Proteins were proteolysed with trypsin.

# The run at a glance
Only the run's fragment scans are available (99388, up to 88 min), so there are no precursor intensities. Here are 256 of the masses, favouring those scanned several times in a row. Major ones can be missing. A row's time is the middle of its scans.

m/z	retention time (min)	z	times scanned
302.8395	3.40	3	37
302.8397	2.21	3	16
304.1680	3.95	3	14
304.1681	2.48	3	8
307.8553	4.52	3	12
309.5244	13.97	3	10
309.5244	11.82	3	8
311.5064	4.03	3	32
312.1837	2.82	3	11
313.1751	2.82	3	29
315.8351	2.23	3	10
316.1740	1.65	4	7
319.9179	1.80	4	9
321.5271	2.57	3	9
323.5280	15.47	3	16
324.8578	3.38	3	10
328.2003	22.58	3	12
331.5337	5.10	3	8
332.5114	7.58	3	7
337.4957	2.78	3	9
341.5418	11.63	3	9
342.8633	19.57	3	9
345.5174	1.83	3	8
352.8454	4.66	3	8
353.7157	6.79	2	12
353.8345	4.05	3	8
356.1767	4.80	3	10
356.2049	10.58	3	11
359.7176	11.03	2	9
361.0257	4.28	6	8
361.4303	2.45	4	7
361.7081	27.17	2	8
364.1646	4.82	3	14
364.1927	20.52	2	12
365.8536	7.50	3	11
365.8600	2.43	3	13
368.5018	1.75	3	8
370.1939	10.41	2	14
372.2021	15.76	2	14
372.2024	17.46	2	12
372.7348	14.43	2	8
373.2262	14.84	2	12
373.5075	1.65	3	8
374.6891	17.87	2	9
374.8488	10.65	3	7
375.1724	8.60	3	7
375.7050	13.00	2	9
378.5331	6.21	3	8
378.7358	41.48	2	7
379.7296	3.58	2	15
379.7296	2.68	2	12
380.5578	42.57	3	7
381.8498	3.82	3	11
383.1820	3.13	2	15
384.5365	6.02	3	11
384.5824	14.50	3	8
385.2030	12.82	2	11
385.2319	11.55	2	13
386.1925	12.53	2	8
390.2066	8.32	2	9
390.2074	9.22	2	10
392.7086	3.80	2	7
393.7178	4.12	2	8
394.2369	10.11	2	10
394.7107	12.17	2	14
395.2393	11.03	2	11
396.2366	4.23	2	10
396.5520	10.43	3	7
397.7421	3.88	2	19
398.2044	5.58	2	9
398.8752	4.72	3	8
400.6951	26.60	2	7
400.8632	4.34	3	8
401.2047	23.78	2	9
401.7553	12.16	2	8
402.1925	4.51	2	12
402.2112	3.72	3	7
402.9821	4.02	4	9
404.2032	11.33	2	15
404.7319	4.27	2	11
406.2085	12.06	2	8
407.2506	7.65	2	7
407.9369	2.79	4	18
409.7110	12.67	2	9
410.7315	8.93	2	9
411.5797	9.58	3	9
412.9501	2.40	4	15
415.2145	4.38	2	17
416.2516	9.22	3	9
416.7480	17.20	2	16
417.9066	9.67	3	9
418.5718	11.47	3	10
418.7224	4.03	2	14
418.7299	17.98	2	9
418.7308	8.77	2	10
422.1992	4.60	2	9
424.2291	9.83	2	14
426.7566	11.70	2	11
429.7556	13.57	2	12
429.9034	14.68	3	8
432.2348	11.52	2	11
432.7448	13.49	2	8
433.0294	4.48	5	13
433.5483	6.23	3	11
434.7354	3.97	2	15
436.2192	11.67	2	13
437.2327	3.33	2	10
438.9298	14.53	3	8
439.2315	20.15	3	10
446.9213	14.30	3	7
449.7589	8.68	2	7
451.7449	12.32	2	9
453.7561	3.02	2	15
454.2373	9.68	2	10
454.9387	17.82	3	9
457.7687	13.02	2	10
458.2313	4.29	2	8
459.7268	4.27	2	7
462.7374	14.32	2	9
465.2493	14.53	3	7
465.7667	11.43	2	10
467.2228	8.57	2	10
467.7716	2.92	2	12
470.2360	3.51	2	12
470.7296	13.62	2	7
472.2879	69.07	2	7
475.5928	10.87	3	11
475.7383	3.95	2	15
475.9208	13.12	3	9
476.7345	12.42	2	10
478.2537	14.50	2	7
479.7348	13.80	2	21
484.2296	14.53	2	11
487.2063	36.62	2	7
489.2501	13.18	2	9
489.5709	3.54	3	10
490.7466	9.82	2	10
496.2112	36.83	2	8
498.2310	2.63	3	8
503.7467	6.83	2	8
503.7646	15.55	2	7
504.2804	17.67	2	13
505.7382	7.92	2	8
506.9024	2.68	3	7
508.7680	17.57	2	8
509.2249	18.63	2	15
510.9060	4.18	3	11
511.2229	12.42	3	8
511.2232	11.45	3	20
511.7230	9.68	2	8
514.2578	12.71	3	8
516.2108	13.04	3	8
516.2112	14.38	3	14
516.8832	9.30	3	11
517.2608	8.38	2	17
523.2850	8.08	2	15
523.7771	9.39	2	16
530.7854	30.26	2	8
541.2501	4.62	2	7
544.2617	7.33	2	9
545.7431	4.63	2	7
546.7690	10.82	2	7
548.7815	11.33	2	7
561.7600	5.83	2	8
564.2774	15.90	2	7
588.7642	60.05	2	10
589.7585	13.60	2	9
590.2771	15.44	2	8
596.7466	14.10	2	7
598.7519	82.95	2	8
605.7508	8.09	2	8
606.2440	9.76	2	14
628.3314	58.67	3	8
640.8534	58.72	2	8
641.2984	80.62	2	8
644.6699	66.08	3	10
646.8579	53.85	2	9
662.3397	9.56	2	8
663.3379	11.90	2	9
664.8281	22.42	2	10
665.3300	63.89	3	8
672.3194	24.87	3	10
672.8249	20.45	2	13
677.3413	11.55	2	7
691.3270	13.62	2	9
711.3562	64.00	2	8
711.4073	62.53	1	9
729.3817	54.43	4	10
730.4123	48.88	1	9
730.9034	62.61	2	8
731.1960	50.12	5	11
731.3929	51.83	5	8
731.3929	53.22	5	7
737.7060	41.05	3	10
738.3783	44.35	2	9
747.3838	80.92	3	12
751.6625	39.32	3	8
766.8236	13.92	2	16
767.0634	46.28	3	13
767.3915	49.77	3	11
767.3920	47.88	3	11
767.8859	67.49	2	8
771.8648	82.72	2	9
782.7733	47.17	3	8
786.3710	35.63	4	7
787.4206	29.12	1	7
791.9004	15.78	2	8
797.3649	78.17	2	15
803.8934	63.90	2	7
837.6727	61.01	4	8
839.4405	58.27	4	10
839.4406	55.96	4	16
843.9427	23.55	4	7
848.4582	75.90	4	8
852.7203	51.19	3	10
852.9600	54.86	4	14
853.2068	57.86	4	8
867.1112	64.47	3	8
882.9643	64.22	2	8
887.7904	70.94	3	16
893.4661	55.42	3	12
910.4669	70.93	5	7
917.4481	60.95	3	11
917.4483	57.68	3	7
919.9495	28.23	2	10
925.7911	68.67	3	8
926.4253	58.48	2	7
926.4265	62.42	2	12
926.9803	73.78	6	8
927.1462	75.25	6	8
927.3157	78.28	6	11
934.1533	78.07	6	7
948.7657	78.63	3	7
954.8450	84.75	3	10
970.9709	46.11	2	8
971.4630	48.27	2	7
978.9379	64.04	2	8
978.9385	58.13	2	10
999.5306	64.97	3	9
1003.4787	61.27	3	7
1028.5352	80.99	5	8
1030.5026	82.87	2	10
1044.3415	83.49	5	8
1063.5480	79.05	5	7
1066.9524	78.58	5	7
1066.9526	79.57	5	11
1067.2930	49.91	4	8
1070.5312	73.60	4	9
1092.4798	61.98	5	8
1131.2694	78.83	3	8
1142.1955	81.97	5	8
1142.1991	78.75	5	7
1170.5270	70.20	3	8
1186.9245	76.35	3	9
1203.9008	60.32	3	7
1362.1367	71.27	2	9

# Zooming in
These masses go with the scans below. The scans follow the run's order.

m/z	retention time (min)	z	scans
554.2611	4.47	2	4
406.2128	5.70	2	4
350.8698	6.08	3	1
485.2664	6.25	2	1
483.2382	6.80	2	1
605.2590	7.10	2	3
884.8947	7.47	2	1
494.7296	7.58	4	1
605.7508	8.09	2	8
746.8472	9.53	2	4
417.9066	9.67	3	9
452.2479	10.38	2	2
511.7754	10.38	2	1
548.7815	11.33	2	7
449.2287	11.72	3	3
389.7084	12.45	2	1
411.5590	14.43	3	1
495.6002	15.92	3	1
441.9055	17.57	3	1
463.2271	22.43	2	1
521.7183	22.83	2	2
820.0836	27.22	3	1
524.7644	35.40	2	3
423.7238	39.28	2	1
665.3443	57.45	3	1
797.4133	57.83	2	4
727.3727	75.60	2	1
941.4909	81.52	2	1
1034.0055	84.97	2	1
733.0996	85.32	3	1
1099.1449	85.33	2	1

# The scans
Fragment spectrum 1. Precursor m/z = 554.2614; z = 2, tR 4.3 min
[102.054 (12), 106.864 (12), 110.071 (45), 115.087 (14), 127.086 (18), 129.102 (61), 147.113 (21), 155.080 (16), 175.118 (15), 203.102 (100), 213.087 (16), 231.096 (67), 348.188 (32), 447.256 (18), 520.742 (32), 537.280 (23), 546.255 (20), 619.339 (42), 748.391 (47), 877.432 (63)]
Hits:
  TEEETAVNSK 0.95
Interpreted peaks: 147.113: y(1); 348.188: y(3); 447.256: y(4); 619.339: y(6); 748.391: y(7); 877.432: y(8); 231.096: b(2); 129.102: y(1)-H2O; 213.087: b(2)-H2O; 203.102: a(2); 102.054: immonium E

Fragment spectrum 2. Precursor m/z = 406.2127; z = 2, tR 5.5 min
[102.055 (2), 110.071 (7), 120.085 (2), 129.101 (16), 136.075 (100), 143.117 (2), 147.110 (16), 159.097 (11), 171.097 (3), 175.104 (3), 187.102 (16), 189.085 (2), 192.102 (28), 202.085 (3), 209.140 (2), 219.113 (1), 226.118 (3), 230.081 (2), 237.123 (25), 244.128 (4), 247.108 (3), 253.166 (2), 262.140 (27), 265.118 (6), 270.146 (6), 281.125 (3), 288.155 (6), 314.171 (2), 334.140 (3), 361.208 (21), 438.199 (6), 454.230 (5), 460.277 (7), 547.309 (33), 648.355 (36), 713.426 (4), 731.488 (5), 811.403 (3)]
Hits:
  YTSVVDK 0.99
Interpreted peaks: 262.140: y(2); 361.208: y(3); 460.277: y(4); 547.309: y(5); 648.355: y(6); 265.118: b(2); 129.101: y(1)-H2O; 244.128: y(2)-H2O; 247.108: b(2)-H2O; 334.140: b(3)-H2O; 237.123: a(2); 189.085: int(TS); 270.146: int(TSV-H2O); 288.155: int(TSV); 314.171: int(VVD); 136.075: immonium Y

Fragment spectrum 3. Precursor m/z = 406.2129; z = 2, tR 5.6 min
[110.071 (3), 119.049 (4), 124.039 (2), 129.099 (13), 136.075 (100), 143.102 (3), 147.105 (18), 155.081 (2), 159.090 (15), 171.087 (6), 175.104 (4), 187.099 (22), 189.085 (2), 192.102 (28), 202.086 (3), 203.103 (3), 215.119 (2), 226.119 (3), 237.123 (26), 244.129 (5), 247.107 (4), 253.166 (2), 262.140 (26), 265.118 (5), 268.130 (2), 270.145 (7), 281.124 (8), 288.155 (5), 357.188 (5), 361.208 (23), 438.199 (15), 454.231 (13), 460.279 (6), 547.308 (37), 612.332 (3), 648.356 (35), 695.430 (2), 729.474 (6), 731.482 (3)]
The same precursor as scan 2 and at about the same time. The peaks in common include scan 2's b(2), y(2), y(3), y(4), y(5) and y(6).
Hits:
  YTSVVDK 0.99
Interpreted peaks: 262.140: y(2); 361.208: y(3); 460.279: y(4); 547.308: y(5); 648.356: y(6); 265.118: b(2); 244.129: y(2)-H2O; 247.107: b(2)-H2O; 237.123: a(2); 189.085: int(TS); 270.145: int(TSV-H2O); 288.155: int(TSV); 136.075: immonium Y

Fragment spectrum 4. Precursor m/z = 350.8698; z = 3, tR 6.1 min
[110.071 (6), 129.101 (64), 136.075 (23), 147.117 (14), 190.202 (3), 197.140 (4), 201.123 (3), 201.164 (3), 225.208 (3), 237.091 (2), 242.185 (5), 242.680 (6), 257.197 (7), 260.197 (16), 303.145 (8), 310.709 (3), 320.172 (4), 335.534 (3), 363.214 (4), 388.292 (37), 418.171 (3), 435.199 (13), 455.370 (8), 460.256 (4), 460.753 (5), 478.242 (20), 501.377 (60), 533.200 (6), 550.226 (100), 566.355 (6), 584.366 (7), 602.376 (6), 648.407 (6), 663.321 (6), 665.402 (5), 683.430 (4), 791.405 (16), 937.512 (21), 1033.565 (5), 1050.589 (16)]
Hits:
  YRDDLKIK 0.55
  YDRDLKIK 0.20
The order of two neighbouring residues is in doubt.
Interpreted peaks (first sequence): 260.197: y(2); 388.292: y(3); 501.377: y(4); 320.172: b(2); 435.199: b(3); 550.226: b(4); 791.405: b(6); 129.101: y(1)-H2O; 242.185: y(2)-H2O; 242.680: y(4)-NH3++; 303.145: b(2)-NH3; 418.171: b(3)-NH3; 533.200: b(4)-NH3; 1050.589: precursor; 136.075: immonium Y

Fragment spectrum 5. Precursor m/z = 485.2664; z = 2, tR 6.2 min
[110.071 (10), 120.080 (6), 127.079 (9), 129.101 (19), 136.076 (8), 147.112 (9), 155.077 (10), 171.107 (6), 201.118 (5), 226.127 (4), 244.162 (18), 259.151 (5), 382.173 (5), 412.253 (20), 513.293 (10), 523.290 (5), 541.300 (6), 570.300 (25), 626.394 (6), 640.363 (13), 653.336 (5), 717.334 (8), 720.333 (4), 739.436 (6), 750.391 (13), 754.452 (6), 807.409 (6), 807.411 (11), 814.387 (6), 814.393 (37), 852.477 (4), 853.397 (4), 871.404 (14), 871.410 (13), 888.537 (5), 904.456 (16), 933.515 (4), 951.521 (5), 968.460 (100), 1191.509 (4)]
Hits:
  ETVVEPAPK 0.99
Interpreted peaks: 147.112: y(1); 244.162: y(2); 412.253: y(4); 541.300: y(5); 640.363: y(6); 739.436: y(7); 129.101: y(1)-H2O; 523.290: y(5)-H2O

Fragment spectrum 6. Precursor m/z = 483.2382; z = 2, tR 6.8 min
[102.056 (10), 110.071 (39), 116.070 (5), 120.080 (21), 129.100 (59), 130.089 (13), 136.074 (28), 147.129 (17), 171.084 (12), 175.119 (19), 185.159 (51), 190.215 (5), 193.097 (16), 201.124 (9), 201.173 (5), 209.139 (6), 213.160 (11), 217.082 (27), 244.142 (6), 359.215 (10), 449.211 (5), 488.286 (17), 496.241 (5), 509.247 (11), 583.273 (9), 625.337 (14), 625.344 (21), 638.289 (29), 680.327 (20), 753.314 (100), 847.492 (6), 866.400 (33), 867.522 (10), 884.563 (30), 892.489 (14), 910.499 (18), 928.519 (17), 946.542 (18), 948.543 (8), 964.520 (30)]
Hits:
  VLDENYGR 0.99
Interpreted peaks: 175.119: y(1); 509.247: y(4); 638.289: y(5); 753.314: y(6); 866.400: y(7); 213.160: b(2); 102.056: immonium E; 136.074: immonium Y

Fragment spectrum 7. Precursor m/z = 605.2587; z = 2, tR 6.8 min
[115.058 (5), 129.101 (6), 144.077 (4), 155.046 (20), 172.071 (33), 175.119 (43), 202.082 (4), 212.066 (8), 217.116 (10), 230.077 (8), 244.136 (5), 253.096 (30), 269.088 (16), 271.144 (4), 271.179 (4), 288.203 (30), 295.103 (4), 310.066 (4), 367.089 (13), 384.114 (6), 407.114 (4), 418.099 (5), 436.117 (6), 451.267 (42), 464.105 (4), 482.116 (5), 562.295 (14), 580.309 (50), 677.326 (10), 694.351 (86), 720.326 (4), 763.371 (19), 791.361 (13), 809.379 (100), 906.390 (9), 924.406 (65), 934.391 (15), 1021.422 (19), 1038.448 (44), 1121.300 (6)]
Hits:
  GNNDDNEYLR 0.99
Interpreted peaks: 175.119: y(1); 288.203: y(2); 451.267: y(3); 580.309: y(4); 694.351: y(5); 809.379: y(6); 924.406: y(7); 1038.448: y(8); 172.071: b(2); 271.179: y(2)-NH3; 562.295: y(4)-H2O; 677.326: y(5)-NH3; 791.361: y(6)-H2O; 906.390: y(7)-H2O; 1021.422: y(8)-NH3; 155.046: b(2)-NH3; 269.088: b(3)-NH3; 384.114: b(4)-NH3; 144.077: a(2); 202.082: int(ND-CO); 230.077: int(ND)

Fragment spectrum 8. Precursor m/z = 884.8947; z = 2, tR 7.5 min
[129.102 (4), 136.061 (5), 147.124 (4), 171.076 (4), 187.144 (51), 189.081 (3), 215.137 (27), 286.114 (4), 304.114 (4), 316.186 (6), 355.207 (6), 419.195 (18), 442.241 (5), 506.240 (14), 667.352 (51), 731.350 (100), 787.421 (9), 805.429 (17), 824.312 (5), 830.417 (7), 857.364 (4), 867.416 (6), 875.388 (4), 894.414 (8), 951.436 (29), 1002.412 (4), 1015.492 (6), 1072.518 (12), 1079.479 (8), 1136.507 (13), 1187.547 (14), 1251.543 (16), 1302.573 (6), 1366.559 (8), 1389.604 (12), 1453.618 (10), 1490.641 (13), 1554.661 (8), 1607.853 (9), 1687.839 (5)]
Hits:
  TITSDN(+0.98)GQGYPQSPM(+15.99)R 0.80
  TITSDN(+0.98)GQGYPQSP(+15.99)MR 0.15
Too few site-determining ions to place the modification firmly.
Interpreted peaks (first sequence): 506.240: y(4); 731.350: y(6); 894.414: y(7); 951.436: y(8); 1079.479: y(9); 1136.507: y(10); 1251.543: y(11); 1366.559: y(12); 1453.618: y(13); 1554.661: y(14); 215.137: b(2); 316.186: b(3); 875.388: b(9); 355.207: y(3)-CH4SO; 442.241: y(4)-CH4SO; 667.352: y(6)-CH4SO; 830.417: y(7)-CH4SO; 1015.492: y(9)-CH4SO; 1072.518: y(10)-CH4SO; 1187.547: y(11)-CH4SO; 1302.573: y(12)-CH4SO; 1389.604: y(13)-CH4SO; 1490.641: y(14)-CH4SO; 857.364: b(9)-H2O; 187.144: a(2); 304.114: int(TSD)

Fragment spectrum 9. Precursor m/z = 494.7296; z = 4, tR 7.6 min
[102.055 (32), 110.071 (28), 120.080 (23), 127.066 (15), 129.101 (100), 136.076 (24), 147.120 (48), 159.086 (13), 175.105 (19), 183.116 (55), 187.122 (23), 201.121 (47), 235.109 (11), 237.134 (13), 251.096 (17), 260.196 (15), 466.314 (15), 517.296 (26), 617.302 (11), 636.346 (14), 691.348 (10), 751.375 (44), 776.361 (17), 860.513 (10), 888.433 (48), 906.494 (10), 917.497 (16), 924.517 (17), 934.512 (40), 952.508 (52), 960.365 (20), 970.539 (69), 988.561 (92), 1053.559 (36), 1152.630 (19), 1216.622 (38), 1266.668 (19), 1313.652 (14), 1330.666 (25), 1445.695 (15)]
Hits:
  EVEGDDNYERPVM(+15.99)IHR at M+1 0.40
Interpreted peaks: 924.517: y(7); 1053.559: y(8); 1216.622: y(9); 1330.666: y(10); 1445.695: y(11); 860.513: y(7)-CH4SO; 1152.630: y(9)-CH4SO; 1266.668: y(10)-CH4SO; 102.055: a(1); 201.121: a(2); 110.071: immonium H; 136.076: immonium Y

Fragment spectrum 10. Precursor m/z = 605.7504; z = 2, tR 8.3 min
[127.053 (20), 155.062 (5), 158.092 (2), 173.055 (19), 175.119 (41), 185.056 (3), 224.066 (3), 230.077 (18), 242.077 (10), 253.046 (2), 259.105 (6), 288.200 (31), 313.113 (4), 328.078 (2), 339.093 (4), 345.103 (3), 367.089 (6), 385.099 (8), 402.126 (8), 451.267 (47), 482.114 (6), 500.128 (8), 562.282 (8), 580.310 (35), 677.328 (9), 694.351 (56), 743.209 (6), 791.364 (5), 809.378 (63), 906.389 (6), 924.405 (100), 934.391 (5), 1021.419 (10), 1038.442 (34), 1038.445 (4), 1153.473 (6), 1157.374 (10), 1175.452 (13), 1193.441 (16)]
Compared with scan 7, the neutral mass is about 0.98 Da heavier. Shared peaks include that scan's y(1), y(2), y(3), y(4), y(5), y(6), y(7) and y(8). Moved by the same mass: that scan's b(2) to 173.055.
Hits:
  GN(+0.98)NDDNEYLR 0.99
Interpreted peaks: 175.119: y(1); 288.200: y(2); 451.267: y(3); 580.310: y(4); 694.351: y(5); 809.378: y(6); 924.405: y(7); 1038.445: y(8); 1153.473: y(9); 173.055: b(2); 402.126: b(4); 158.092: y(1)-NH3; 677.328: y(5)-NH3; 791.364: y(6)-H2O; 906.389: y(7)-H2O; 1021.419: y(8)-NH3; 385.099: b(4)-NH3; 500.128: b(5)-NH3; 743.209: b(7)-NH3; 259.105: a(3); 230.077: int(N(+0.98)N); 345.103: int(N(+0.98)ND)

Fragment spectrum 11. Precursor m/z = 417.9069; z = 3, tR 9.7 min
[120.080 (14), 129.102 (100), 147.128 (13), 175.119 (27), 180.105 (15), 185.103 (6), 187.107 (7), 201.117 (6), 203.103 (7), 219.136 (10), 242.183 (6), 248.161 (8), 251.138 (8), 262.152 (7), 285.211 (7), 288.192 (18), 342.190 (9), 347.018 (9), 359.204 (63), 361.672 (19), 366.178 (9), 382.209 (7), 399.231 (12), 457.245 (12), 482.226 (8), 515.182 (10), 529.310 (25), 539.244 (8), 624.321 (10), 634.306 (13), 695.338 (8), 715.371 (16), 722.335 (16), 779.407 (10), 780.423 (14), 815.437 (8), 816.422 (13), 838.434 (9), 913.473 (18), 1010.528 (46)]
Hits:
  LKPPTGEGLPSR 0.99
Interpreted peaks: 175.119: y(1); 262.152: y(2); 359.204: y(3); 180.105: y(3)++; 529.310: y(5); 715.371: y(7); 816.422: y(8); 913.473: y(9); 457.245: y(9)++; 1010.528: y(10); 242.183: b(2); 780.423: b(8); 482.226: int(PPTGE); 539.244: int(PPTGEG)

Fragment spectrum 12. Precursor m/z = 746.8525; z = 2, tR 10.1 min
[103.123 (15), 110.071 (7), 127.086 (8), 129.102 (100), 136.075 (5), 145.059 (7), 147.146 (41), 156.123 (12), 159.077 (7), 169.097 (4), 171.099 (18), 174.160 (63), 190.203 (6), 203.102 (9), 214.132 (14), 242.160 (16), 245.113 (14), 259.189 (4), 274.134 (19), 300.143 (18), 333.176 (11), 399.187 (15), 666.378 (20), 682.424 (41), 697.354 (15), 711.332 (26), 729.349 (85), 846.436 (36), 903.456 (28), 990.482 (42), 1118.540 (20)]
Hits:
  SGETGASGPP(+15.99)GFVGEK 0.35
Interpreted peaks: 333.176: y(3); 846.436: y(8); 903.456: y(9); 990.482: y(10); 1118.540: y(12); 145.059: b(2); 129.102: y(1)-H2O

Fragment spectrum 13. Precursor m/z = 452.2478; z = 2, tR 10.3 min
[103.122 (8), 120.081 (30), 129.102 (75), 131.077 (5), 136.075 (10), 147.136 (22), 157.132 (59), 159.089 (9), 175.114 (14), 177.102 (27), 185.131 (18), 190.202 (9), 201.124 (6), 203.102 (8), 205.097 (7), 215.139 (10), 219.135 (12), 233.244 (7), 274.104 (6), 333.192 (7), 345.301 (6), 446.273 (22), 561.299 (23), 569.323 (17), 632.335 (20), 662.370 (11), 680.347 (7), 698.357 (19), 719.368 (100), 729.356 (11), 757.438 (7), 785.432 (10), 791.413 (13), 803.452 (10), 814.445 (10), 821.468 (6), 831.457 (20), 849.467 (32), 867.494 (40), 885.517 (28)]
Hits:
  ALSADLASR 0.99
Interpreted peaks: 333.192: y(3); 446.273: y(4); 561.299: y(5); 632.335: y(6); 719.368: y(7); 185.131: b(2); 814.445: y(8)-H2O; 157.132: a(2); 274.104: int(SAD)

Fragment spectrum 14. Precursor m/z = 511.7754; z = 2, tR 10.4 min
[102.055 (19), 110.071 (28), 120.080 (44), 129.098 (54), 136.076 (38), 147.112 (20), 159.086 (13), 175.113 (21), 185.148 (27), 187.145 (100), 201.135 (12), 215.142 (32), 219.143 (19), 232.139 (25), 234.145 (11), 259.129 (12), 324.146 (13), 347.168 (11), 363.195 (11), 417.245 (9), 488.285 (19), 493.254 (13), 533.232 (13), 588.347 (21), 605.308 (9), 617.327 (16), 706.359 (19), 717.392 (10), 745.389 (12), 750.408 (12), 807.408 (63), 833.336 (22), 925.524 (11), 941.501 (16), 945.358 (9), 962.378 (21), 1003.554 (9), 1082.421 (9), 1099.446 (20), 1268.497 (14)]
Hits:
  TLTTEIESK at M+1 0.99
Interpreted peaks: 147.112: y(1); 234.145: y(2); 605.308: y(5); 706.359: y(6); 807.408: y(7); 215.142: b(2); 187.145: a(2); 102.055: immonium E

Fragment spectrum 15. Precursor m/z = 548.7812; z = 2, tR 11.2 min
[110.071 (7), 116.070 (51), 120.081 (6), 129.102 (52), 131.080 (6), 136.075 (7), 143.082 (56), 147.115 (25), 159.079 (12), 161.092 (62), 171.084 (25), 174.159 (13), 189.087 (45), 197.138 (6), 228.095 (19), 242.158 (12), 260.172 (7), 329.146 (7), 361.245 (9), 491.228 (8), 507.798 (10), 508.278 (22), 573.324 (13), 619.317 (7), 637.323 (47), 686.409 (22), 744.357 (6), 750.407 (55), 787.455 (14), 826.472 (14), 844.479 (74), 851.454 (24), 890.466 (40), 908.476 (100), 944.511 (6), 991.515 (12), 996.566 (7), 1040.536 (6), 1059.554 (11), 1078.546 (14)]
Hits:
  STGTLEM(+15.99)TLK 0.99
Interpreted peaks: 147.115: y(1); 361.245: y(3); 508.278: y(4); 637.323: y(5); 750.407: y(6); 851.454: y(7); 908.476: y(8); 189.087: b(2); 129.102: y(1)-H2O; 573.324: y(5)-CH4SO; 619.317: y(5)-H2O; 686.409: y(6)-CH4SO; 787.455: y(7)-CH4SO; 844.479: y(8)-CH4SO; 890.466: y(8)-H2O; 991.515: y(9)-H2O; 228.095: b(3)-H2O; 329.146: b(4)-H2O; 161.092: a(2)

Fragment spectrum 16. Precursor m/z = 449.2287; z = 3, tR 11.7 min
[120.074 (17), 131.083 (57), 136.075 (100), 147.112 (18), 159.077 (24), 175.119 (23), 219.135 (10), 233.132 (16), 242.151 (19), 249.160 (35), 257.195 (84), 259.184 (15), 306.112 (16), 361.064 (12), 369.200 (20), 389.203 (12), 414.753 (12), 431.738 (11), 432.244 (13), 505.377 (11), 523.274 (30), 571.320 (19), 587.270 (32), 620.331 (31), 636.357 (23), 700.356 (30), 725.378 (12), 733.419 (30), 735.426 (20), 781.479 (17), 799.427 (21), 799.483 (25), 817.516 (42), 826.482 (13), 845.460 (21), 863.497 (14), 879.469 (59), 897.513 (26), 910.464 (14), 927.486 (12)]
Hits:
  SAM(+15.99)IQVLM(+15.99)AGHR 0.99
Interpreted peaks: 175.119: y(1); 369.200: y(3); 587.270: y(5); 700.356: y(6); 799.427: y(7); 927.486: y(8); 159.077: b(2); 306.112: b(3); 523.274: y(5)-CH4SO; 636.357: y(6)-CH4SO; 735.426: y(7)-CH4SO; 910.464: y(8)-NH3; 131.083: a(2)

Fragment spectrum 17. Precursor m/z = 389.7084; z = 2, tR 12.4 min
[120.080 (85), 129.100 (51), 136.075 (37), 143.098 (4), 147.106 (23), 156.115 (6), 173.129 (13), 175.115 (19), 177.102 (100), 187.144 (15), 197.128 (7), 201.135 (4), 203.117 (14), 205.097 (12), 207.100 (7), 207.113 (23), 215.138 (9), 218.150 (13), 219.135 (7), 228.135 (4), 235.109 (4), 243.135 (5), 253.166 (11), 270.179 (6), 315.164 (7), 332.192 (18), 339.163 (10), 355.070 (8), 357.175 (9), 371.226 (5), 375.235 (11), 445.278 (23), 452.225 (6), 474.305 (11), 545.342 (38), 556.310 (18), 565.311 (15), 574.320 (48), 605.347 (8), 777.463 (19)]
Hits:
  GFELNAK 0.95
Interpreted peaks: 218.150: y(2); 332.192: y(3); 445.278: y(4); 574.320: y(5); 205.097: b(2); 315.164: y(3)-NH3; 556.310: y(5)-H2O; 177.102: a(2); 215.138: int(EL-CO); 228.135: int(LN); 243.135: int(EL); 357.175: int(ELN); 120.080: immonium F

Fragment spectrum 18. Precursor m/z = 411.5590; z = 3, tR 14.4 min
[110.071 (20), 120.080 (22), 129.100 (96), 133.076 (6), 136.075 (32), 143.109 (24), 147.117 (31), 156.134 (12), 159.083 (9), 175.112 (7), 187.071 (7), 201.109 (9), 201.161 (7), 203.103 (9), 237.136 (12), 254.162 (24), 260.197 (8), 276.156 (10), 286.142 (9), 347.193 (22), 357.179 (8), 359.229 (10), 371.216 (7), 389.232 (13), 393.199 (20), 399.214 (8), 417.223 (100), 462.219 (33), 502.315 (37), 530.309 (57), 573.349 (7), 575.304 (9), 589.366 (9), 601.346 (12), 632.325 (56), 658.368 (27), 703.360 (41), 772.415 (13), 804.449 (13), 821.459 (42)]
Hits:
  RPYIAGLDAEK 0.99
Interpreted peaks: 276.156: y(2); 347.193: y(3); 462.219: y(4); 575.304: y(5); 632.325: y(6); 703.360: y(7); 254.162: b(2); 417.223: b(3); 530.309: b(4); 601.346: b(5); 658.368: b(6); 237.136: b(2)-NH3; 399.214: b(3)-H2O; 389.232: a(3); 502.315: a(4); 573.349: a(5); 187.071: int(DA); 286.142: int(GLD); 357.179: int(AGLD); 136.075: immonium Y

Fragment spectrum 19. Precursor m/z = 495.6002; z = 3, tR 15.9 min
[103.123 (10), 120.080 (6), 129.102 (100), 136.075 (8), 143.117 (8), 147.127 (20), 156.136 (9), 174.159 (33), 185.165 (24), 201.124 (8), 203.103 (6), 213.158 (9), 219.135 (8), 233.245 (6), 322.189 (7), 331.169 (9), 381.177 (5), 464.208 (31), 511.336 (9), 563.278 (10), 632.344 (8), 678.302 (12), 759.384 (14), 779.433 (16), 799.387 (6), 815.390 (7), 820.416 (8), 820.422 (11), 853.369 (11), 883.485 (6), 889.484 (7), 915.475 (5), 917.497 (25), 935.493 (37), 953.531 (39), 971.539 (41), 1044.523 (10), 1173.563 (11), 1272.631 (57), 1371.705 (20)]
Hits:
  IVVEERPPNEFR 0.99
Interpreted peaks: 322.189: y(2); 759.384: y(6); 915.475: y(7); 1044.523: y(8); 1173.563: y(9); 1272.631: y(10); 1371.705: y(11); 213.158: b(2); 185.165: a(2); 120.080: immonium F

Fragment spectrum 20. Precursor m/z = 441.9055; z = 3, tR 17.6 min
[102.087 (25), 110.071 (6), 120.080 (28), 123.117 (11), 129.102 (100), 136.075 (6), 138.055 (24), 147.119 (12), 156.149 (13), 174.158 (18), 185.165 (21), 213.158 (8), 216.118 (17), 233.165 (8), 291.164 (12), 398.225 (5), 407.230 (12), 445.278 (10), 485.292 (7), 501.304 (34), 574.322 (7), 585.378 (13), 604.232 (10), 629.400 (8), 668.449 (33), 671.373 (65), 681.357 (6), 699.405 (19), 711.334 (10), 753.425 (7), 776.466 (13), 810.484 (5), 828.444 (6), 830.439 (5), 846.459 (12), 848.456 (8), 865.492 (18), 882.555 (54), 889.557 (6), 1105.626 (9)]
Hits:
  AM(+15.99)SEIFKPISGK 0.99
Interpreted peaks: 291.164: y(3); 501.304: y(5); 629.400: y(6); 776.466: y(7); 889.557: y(8); 445.278: y(8)++; 1105.626: y(10); 129.102: y(1)-H2O; 120.080: immonium F

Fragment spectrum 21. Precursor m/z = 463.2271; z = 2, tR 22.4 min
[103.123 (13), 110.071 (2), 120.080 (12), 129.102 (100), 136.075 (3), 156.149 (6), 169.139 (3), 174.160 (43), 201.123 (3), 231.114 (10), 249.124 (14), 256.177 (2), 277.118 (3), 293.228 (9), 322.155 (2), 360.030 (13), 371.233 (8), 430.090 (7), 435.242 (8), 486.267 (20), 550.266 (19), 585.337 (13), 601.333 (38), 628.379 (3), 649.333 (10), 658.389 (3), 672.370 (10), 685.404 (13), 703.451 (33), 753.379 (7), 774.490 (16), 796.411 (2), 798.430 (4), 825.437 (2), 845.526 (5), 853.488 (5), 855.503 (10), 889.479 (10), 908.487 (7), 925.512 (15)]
Hits:
  EFVDLM(+15.99)R 0.90
Interpreted peaks: 322.155: y(2); 435.242: y(3); 550.266: y(4); 649.333: y(5); 796.411: y(6); 277.118: b(2); 486.267: y(4)-CH4SO; 585.337: y(5)-CH4SO; 249.124: a(2); 120.080: immonium F

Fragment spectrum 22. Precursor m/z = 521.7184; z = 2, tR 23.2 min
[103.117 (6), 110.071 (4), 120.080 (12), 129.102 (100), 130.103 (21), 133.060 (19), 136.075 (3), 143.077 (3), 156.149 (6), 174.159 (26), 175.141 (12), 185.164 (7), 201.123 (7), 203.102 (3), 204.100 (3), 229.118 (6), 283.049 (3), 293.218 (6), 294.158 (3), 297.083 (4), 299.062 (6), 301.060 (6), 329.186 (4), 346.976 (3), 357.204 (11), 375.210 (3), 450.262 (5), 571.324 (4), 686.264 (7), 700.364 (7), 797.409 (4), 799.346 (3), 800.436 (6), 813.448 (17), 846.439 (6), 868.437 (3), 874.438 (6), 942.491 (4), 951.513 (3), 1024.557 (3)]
Hits: not identified

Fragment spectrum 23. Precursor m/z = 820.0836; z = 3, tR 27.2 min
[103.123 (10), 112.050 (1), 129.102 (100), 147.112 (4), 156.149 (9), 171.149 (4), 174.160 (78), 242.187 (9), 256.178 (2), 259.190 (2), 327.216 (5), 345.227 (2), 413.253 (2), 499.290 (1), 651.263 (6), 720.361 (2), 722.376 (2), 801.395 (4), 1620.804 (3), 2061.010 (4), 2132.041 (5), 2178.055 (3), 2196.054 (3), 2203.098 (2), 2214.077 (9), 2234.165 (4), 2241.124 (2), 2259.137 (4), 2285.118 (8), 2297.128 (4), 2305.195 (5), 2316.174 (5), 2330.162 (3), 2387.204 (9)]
Hits: no peptide assigned

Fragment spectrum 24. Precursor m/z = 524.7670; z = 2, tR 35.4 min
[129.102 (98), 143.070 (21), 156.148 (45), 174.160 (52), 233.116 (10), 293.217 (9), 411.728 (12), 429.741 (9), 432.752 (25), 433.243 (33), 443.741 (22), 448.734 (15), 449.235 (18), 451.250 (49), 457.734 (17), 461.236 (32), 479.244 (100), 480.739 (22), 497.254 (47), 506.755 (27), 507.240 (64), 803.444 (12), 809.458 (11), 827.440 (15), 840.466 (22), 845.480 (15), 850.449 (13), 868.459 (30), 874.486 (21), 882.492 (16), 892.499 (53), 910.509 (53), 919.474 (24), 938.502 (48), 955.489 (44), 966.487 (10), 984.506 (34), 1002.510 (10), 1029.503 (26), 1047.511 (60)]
Hits: no peptide assigned

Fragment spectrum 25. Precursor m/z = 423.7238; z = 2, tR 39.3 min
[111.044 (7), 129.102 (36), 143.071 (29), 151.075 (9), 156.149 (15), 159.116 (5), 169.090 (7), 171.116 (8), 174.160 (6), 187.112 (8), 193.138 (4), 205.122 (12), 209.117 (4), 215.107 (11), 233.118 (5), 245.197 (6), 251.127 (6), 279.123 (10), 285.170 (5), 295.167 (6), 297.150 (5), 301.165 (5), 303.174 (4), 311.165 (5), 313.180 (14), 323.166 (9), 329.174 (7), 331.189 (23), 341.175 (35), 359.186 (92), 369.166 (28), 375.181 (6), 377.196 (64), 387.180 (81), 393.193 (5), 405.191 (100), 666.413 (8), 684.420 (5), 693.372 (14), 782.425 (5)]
Hits: not identified

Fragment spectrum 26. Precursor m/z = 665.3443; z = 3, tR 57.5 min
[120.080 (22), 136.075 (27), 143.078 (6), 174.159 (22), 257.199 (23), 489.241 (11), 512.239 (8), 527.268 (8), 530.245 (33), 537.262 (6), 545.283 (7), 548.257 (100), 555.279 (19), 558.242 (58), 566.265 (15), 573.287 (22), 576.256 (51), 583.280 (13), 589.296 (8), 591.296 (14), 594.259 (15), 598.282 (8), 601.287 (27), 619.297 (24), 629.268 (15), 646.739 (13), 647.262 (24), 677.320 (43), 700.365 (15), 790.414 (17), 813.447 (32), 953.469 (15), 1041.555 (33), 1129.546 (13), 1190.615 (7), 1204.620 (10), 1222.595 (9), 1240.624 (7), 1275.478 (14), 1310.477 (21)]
Hits:
  IRDDISIVEYLTSEANR 0.90
Interpreted peaks: 489.241: y(4); 677.320: y(6); 790.414: y(7); 953.469: y(8); 591.296: y(10)++; 700.365: b(6); 813.447: b(7); 1041.555: b(9); 1204.620: b(10); 136.075: immonium Y

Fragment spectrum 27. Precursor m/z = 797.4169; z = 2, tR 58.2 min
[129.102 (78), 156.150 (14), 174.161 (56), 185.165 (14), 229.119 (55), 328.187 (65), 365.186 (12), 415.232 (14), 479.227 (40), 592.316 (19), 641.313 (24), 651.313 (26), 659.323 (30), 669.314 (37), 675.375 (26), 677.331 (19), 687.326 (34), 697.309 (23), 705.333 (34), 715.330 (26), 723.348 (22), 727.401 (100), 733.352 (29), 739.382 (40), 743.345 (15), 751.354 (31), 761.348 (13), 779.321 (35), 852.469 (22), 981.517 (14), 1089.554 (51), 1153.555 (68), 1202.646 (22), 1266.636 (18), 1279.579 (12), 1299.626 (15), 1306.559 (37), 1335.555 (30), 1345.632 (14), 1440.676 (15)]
Hits:
  LDVLGDEIFINAM(+15.99)K 0.99
Interpreted peaks: 365.186: y(3); 479.227: y(4); 592.316: y(5); 739.382: y(6); 852.469: y(7); 981.517: y(8); 1153.555: y(10); 1266.636: y(11); 229.119: b(2); 328.187: b(3); 129.102: y(1)-H2O; 415.232: y(4)-CH4SO; 1089.554: y(10)-CH4SO; 1202.646: y(11)-CH4SO

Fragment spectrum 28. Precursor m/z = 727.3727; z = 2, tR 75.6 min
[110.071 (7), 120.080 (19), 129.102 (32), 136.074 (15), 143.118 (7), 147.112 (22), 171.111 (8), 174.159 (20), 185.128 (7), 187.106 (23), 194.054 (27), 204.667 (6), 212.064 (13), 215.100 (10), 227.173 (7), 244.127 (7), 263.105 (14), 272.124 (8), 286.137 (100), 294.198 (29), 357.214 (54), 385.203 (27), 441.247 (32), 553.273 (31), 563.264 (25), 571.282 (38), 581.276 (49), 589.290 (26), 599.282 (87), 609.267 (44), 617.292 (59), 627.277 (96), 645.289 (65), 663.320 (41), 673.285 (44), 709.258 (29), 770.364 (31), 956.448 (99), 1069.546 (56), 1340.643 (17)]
Hits:
  LGDVIWDDVFFK 0.99
Interpreted peaks: 147.112: y(1); 441.247: y(3); 770.364: y(6); 956.448: y(7); 1069.546: y(8); 1340.643: y(11); 171.111: b(2); 286.137: b(3); 385.203: b(4); 129.102: y(1)-H2O; 143.118: a(2); 272.124: int(GDV); 120.080: immonium F

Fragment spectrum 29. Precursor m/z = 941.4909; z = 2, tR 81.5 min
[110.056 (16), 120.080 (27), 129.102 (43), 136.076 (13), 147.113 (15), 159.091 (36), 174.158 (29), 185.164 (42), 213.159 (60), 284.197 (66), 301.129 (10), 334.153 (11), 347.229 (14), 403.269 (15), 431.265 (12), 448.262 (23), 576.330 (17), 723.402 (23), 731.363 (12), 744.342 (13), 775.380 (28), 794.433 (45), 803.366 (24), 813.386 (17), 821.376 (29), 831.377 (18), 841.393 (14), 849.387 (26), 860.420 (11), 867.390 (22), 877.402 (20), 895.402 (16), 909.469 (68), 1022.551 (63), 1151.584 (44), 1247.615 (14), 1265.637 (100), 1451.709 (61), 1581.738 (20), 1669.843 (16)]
Hits:
  VLAFWNEIDAFQTSLK 0.99
Interpreted peaks: 147.113: y(1); 347.229: y(3); 576.330: y(5); 723.402: y(6); 794.433: y(7); 909.469: y(8); 1022.551: y(9); 1151.584: y(10); 1265.637: y(11); 1451.709: y(12); 1669.843: y(14); 213.159: b(2); 284.197: b(3); 431.265: b(4); 860.420: b(7); 129.102: y(1)-H2O; 1247.615: y(11)-H2O; 1581.738: y(13)-NH3; 185.164: a(2); 403.269: a(4); 301.129: int(WN); 334.153: int(FW); 120.080: immonium F; 159.091: immonium W

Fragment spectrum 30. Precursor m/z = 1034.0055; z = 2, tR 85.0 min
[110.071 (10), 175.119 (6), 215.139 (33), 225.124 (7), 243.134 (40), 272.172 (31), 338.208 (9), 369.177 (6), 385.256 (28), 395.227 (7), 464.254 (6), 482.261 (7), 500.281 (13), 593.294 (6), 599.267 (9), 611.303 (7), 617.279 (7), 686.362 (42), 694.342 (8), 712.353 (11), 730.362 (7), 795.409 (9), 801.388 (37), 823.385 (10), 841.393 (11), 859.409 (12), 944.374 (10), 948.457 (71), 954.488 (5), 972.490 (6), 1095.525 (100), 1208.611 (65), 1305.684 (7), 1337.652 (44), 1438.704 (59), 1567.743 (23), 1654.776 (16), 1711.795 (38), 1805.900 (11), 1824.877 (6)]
Hits:
  ELLGSETELFFDWDLPR 0.99
Interpreted peaks: 175.119: y(1); 272.172: y(2); 385.256: y(3); 686.362: y(5); 801.388: y(6); 948.457: y(7); 1095.525: y(8); 1208.611: y(9); 1337.652: y(10); 1438.704: y(11); 1654.776: y(13); 1711.795: y(14); 1824.877: y(15); 243.134: b(2); 730.362: b(7); 859.409: b(8); 972.490: b(9); 1567.743: b(13); 225.124: b(2)-H2O; 338.208: b(3)-H2O; 395.227: b(4)-H2O; 482.261: b(5)-H2O; 611.303: b(6)-H2O; 712.353: b(7)-H2O; 841.393: b(8)-H2O; 215.139: a(2)

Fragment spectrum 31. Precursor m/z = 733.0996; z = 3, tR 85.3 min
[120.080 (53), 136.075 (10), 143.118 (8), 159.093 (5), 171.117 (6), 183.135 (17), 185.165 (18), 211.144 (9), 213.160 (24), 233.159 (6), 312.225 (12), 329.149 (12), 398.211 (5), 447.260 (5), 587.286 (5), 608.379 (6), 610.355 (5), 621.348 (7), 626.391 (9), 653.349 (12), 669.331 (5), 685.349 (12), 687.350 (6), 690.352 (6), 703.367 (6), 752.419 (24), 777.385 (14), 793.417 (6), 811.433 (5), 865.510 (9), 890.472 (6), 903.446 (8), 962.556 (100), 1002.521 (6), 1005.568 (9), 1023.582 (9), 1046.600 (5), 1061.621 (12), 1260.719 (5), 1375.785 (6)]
Hits:
  VLVISNPVNSLVPIVYETLK 0.99
Interpreted peaks: 653.349: y(5); 752.419: y(6); 865.510: y(7); 962.556: y(8); 1061.621: y(9); 1375.785: y(12); 213.160: b(2); 312.225: b(3); 626.391: b(6); 1023.582: b(10); 608.379: b(6)-H2O; 1005.568: b(10)-H2O; 185.165: a(2); 211.144: int(PI); 610.355: int(PVNSLV); 703.367: int(PIVYET); 136.075: immonium Y

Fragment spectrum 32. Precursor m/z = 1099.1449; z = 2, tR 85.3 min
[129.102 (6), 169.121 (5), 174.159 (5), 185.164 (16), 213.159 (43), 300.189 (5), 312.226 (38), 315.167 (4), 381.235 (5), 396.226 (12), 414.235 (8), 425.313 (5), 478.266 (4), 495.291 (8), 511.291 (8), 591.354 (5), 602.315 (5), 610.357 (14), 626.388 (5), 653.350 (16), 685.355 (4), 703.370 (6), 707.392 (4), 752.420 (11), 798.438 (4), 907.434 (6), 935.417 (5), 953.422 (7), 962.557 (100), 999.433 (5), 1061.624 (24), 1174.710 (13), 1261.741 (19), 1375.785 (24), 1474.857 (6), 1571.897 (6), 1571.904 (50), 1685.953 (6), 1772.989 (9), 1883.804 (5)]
Same neutral mass as scan 31, in a different charge state and at about the same time. Shared peaks include that scan's b(2), b(3), b(6), y(5), y(6), y(8), y(9) and y(12).
Hits:
  VLVISNPVNSLVPIVYETLK 0.99
Interpreted peaks: 653.350: y(5); 752.420: y(6); 962.557: y(8); 1061.624: y(9); 1174.710: y(10); 1261.741: y(11); 1375.785: y(12); 1474.857: y(13); 1571.904: y(14); 1685.953: y(15); 1772.989: y(16); 213.159: b(2); 312.226: b(3); 425.313: b(4); 626.388: b(6); 129.102: y(1)-H2O; 185.164: a(2); 315.167: int(ISN); 414.235: int(VISN); 511.291: int(PVNSL); 602.315: int(PIVYE); 610.357: int(PVNSLV); 703.370: int(PIVYET)

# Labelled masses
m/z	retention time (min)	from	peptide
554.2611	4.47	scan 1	TEEETAVNSK
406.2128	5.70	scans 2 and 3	YTSVVDK
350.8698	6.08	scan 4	YRDDLKIK (uncertain)
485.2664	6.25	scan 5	ETVVEPAPK
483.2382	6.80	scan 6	VLDENYGR
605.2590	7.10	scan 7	GNNDDNEYLR
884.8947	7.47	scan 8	TITSDN(+0.98)GQGYPQSPM(+15.99)R (site uncertain)
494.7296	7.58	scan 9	EVEGDDNYERPVM(+15.99)IHR at M+1 (only a guess)
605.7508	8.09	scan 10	GN(+0.98)NDDNEYLR
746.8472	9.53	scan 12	SGETGASGPP(+15.99)GFVGEK (only a guess)
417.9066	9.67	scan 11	LKPPTGEGLPSR
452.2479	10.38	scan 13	ALSADLASR
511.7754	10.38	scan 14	TLTTEIESK at M+1
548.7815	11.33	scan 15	STGTLEM(+15.99)TLK
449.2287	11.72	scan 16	SAM(+15.99)IQVLM(+15.99)AGHR
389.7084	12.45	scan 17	GFELNAK
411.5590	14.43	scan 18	RPYIAGLDAEK
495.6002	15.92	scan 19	IVVEERPPNEFR
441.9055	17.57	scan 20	AM(+15.99)SEIFKPISGK
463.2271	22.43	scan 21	EFVDLM(+15.99)R
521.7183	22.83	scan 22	unassigned
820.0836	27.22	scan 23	unassigned
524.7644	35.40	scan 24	unassigned
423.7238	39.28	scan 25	unassigned
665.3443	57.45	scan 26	IRDDISIVEYLTSEANR
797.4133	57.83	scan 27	LDVLGDEIFINAM(+15.99)K
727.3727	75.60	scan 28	LGDVIWDDVFFK
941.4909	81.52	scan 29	VLAFWNEIDAFQTSLK
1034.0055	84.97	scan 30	ELLGSETELFFDWDLPR
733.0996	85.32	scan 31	VLVISNPVNSLVPIVYETLK
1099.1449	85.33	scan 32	VLVISNPVNSLVPIVYETLK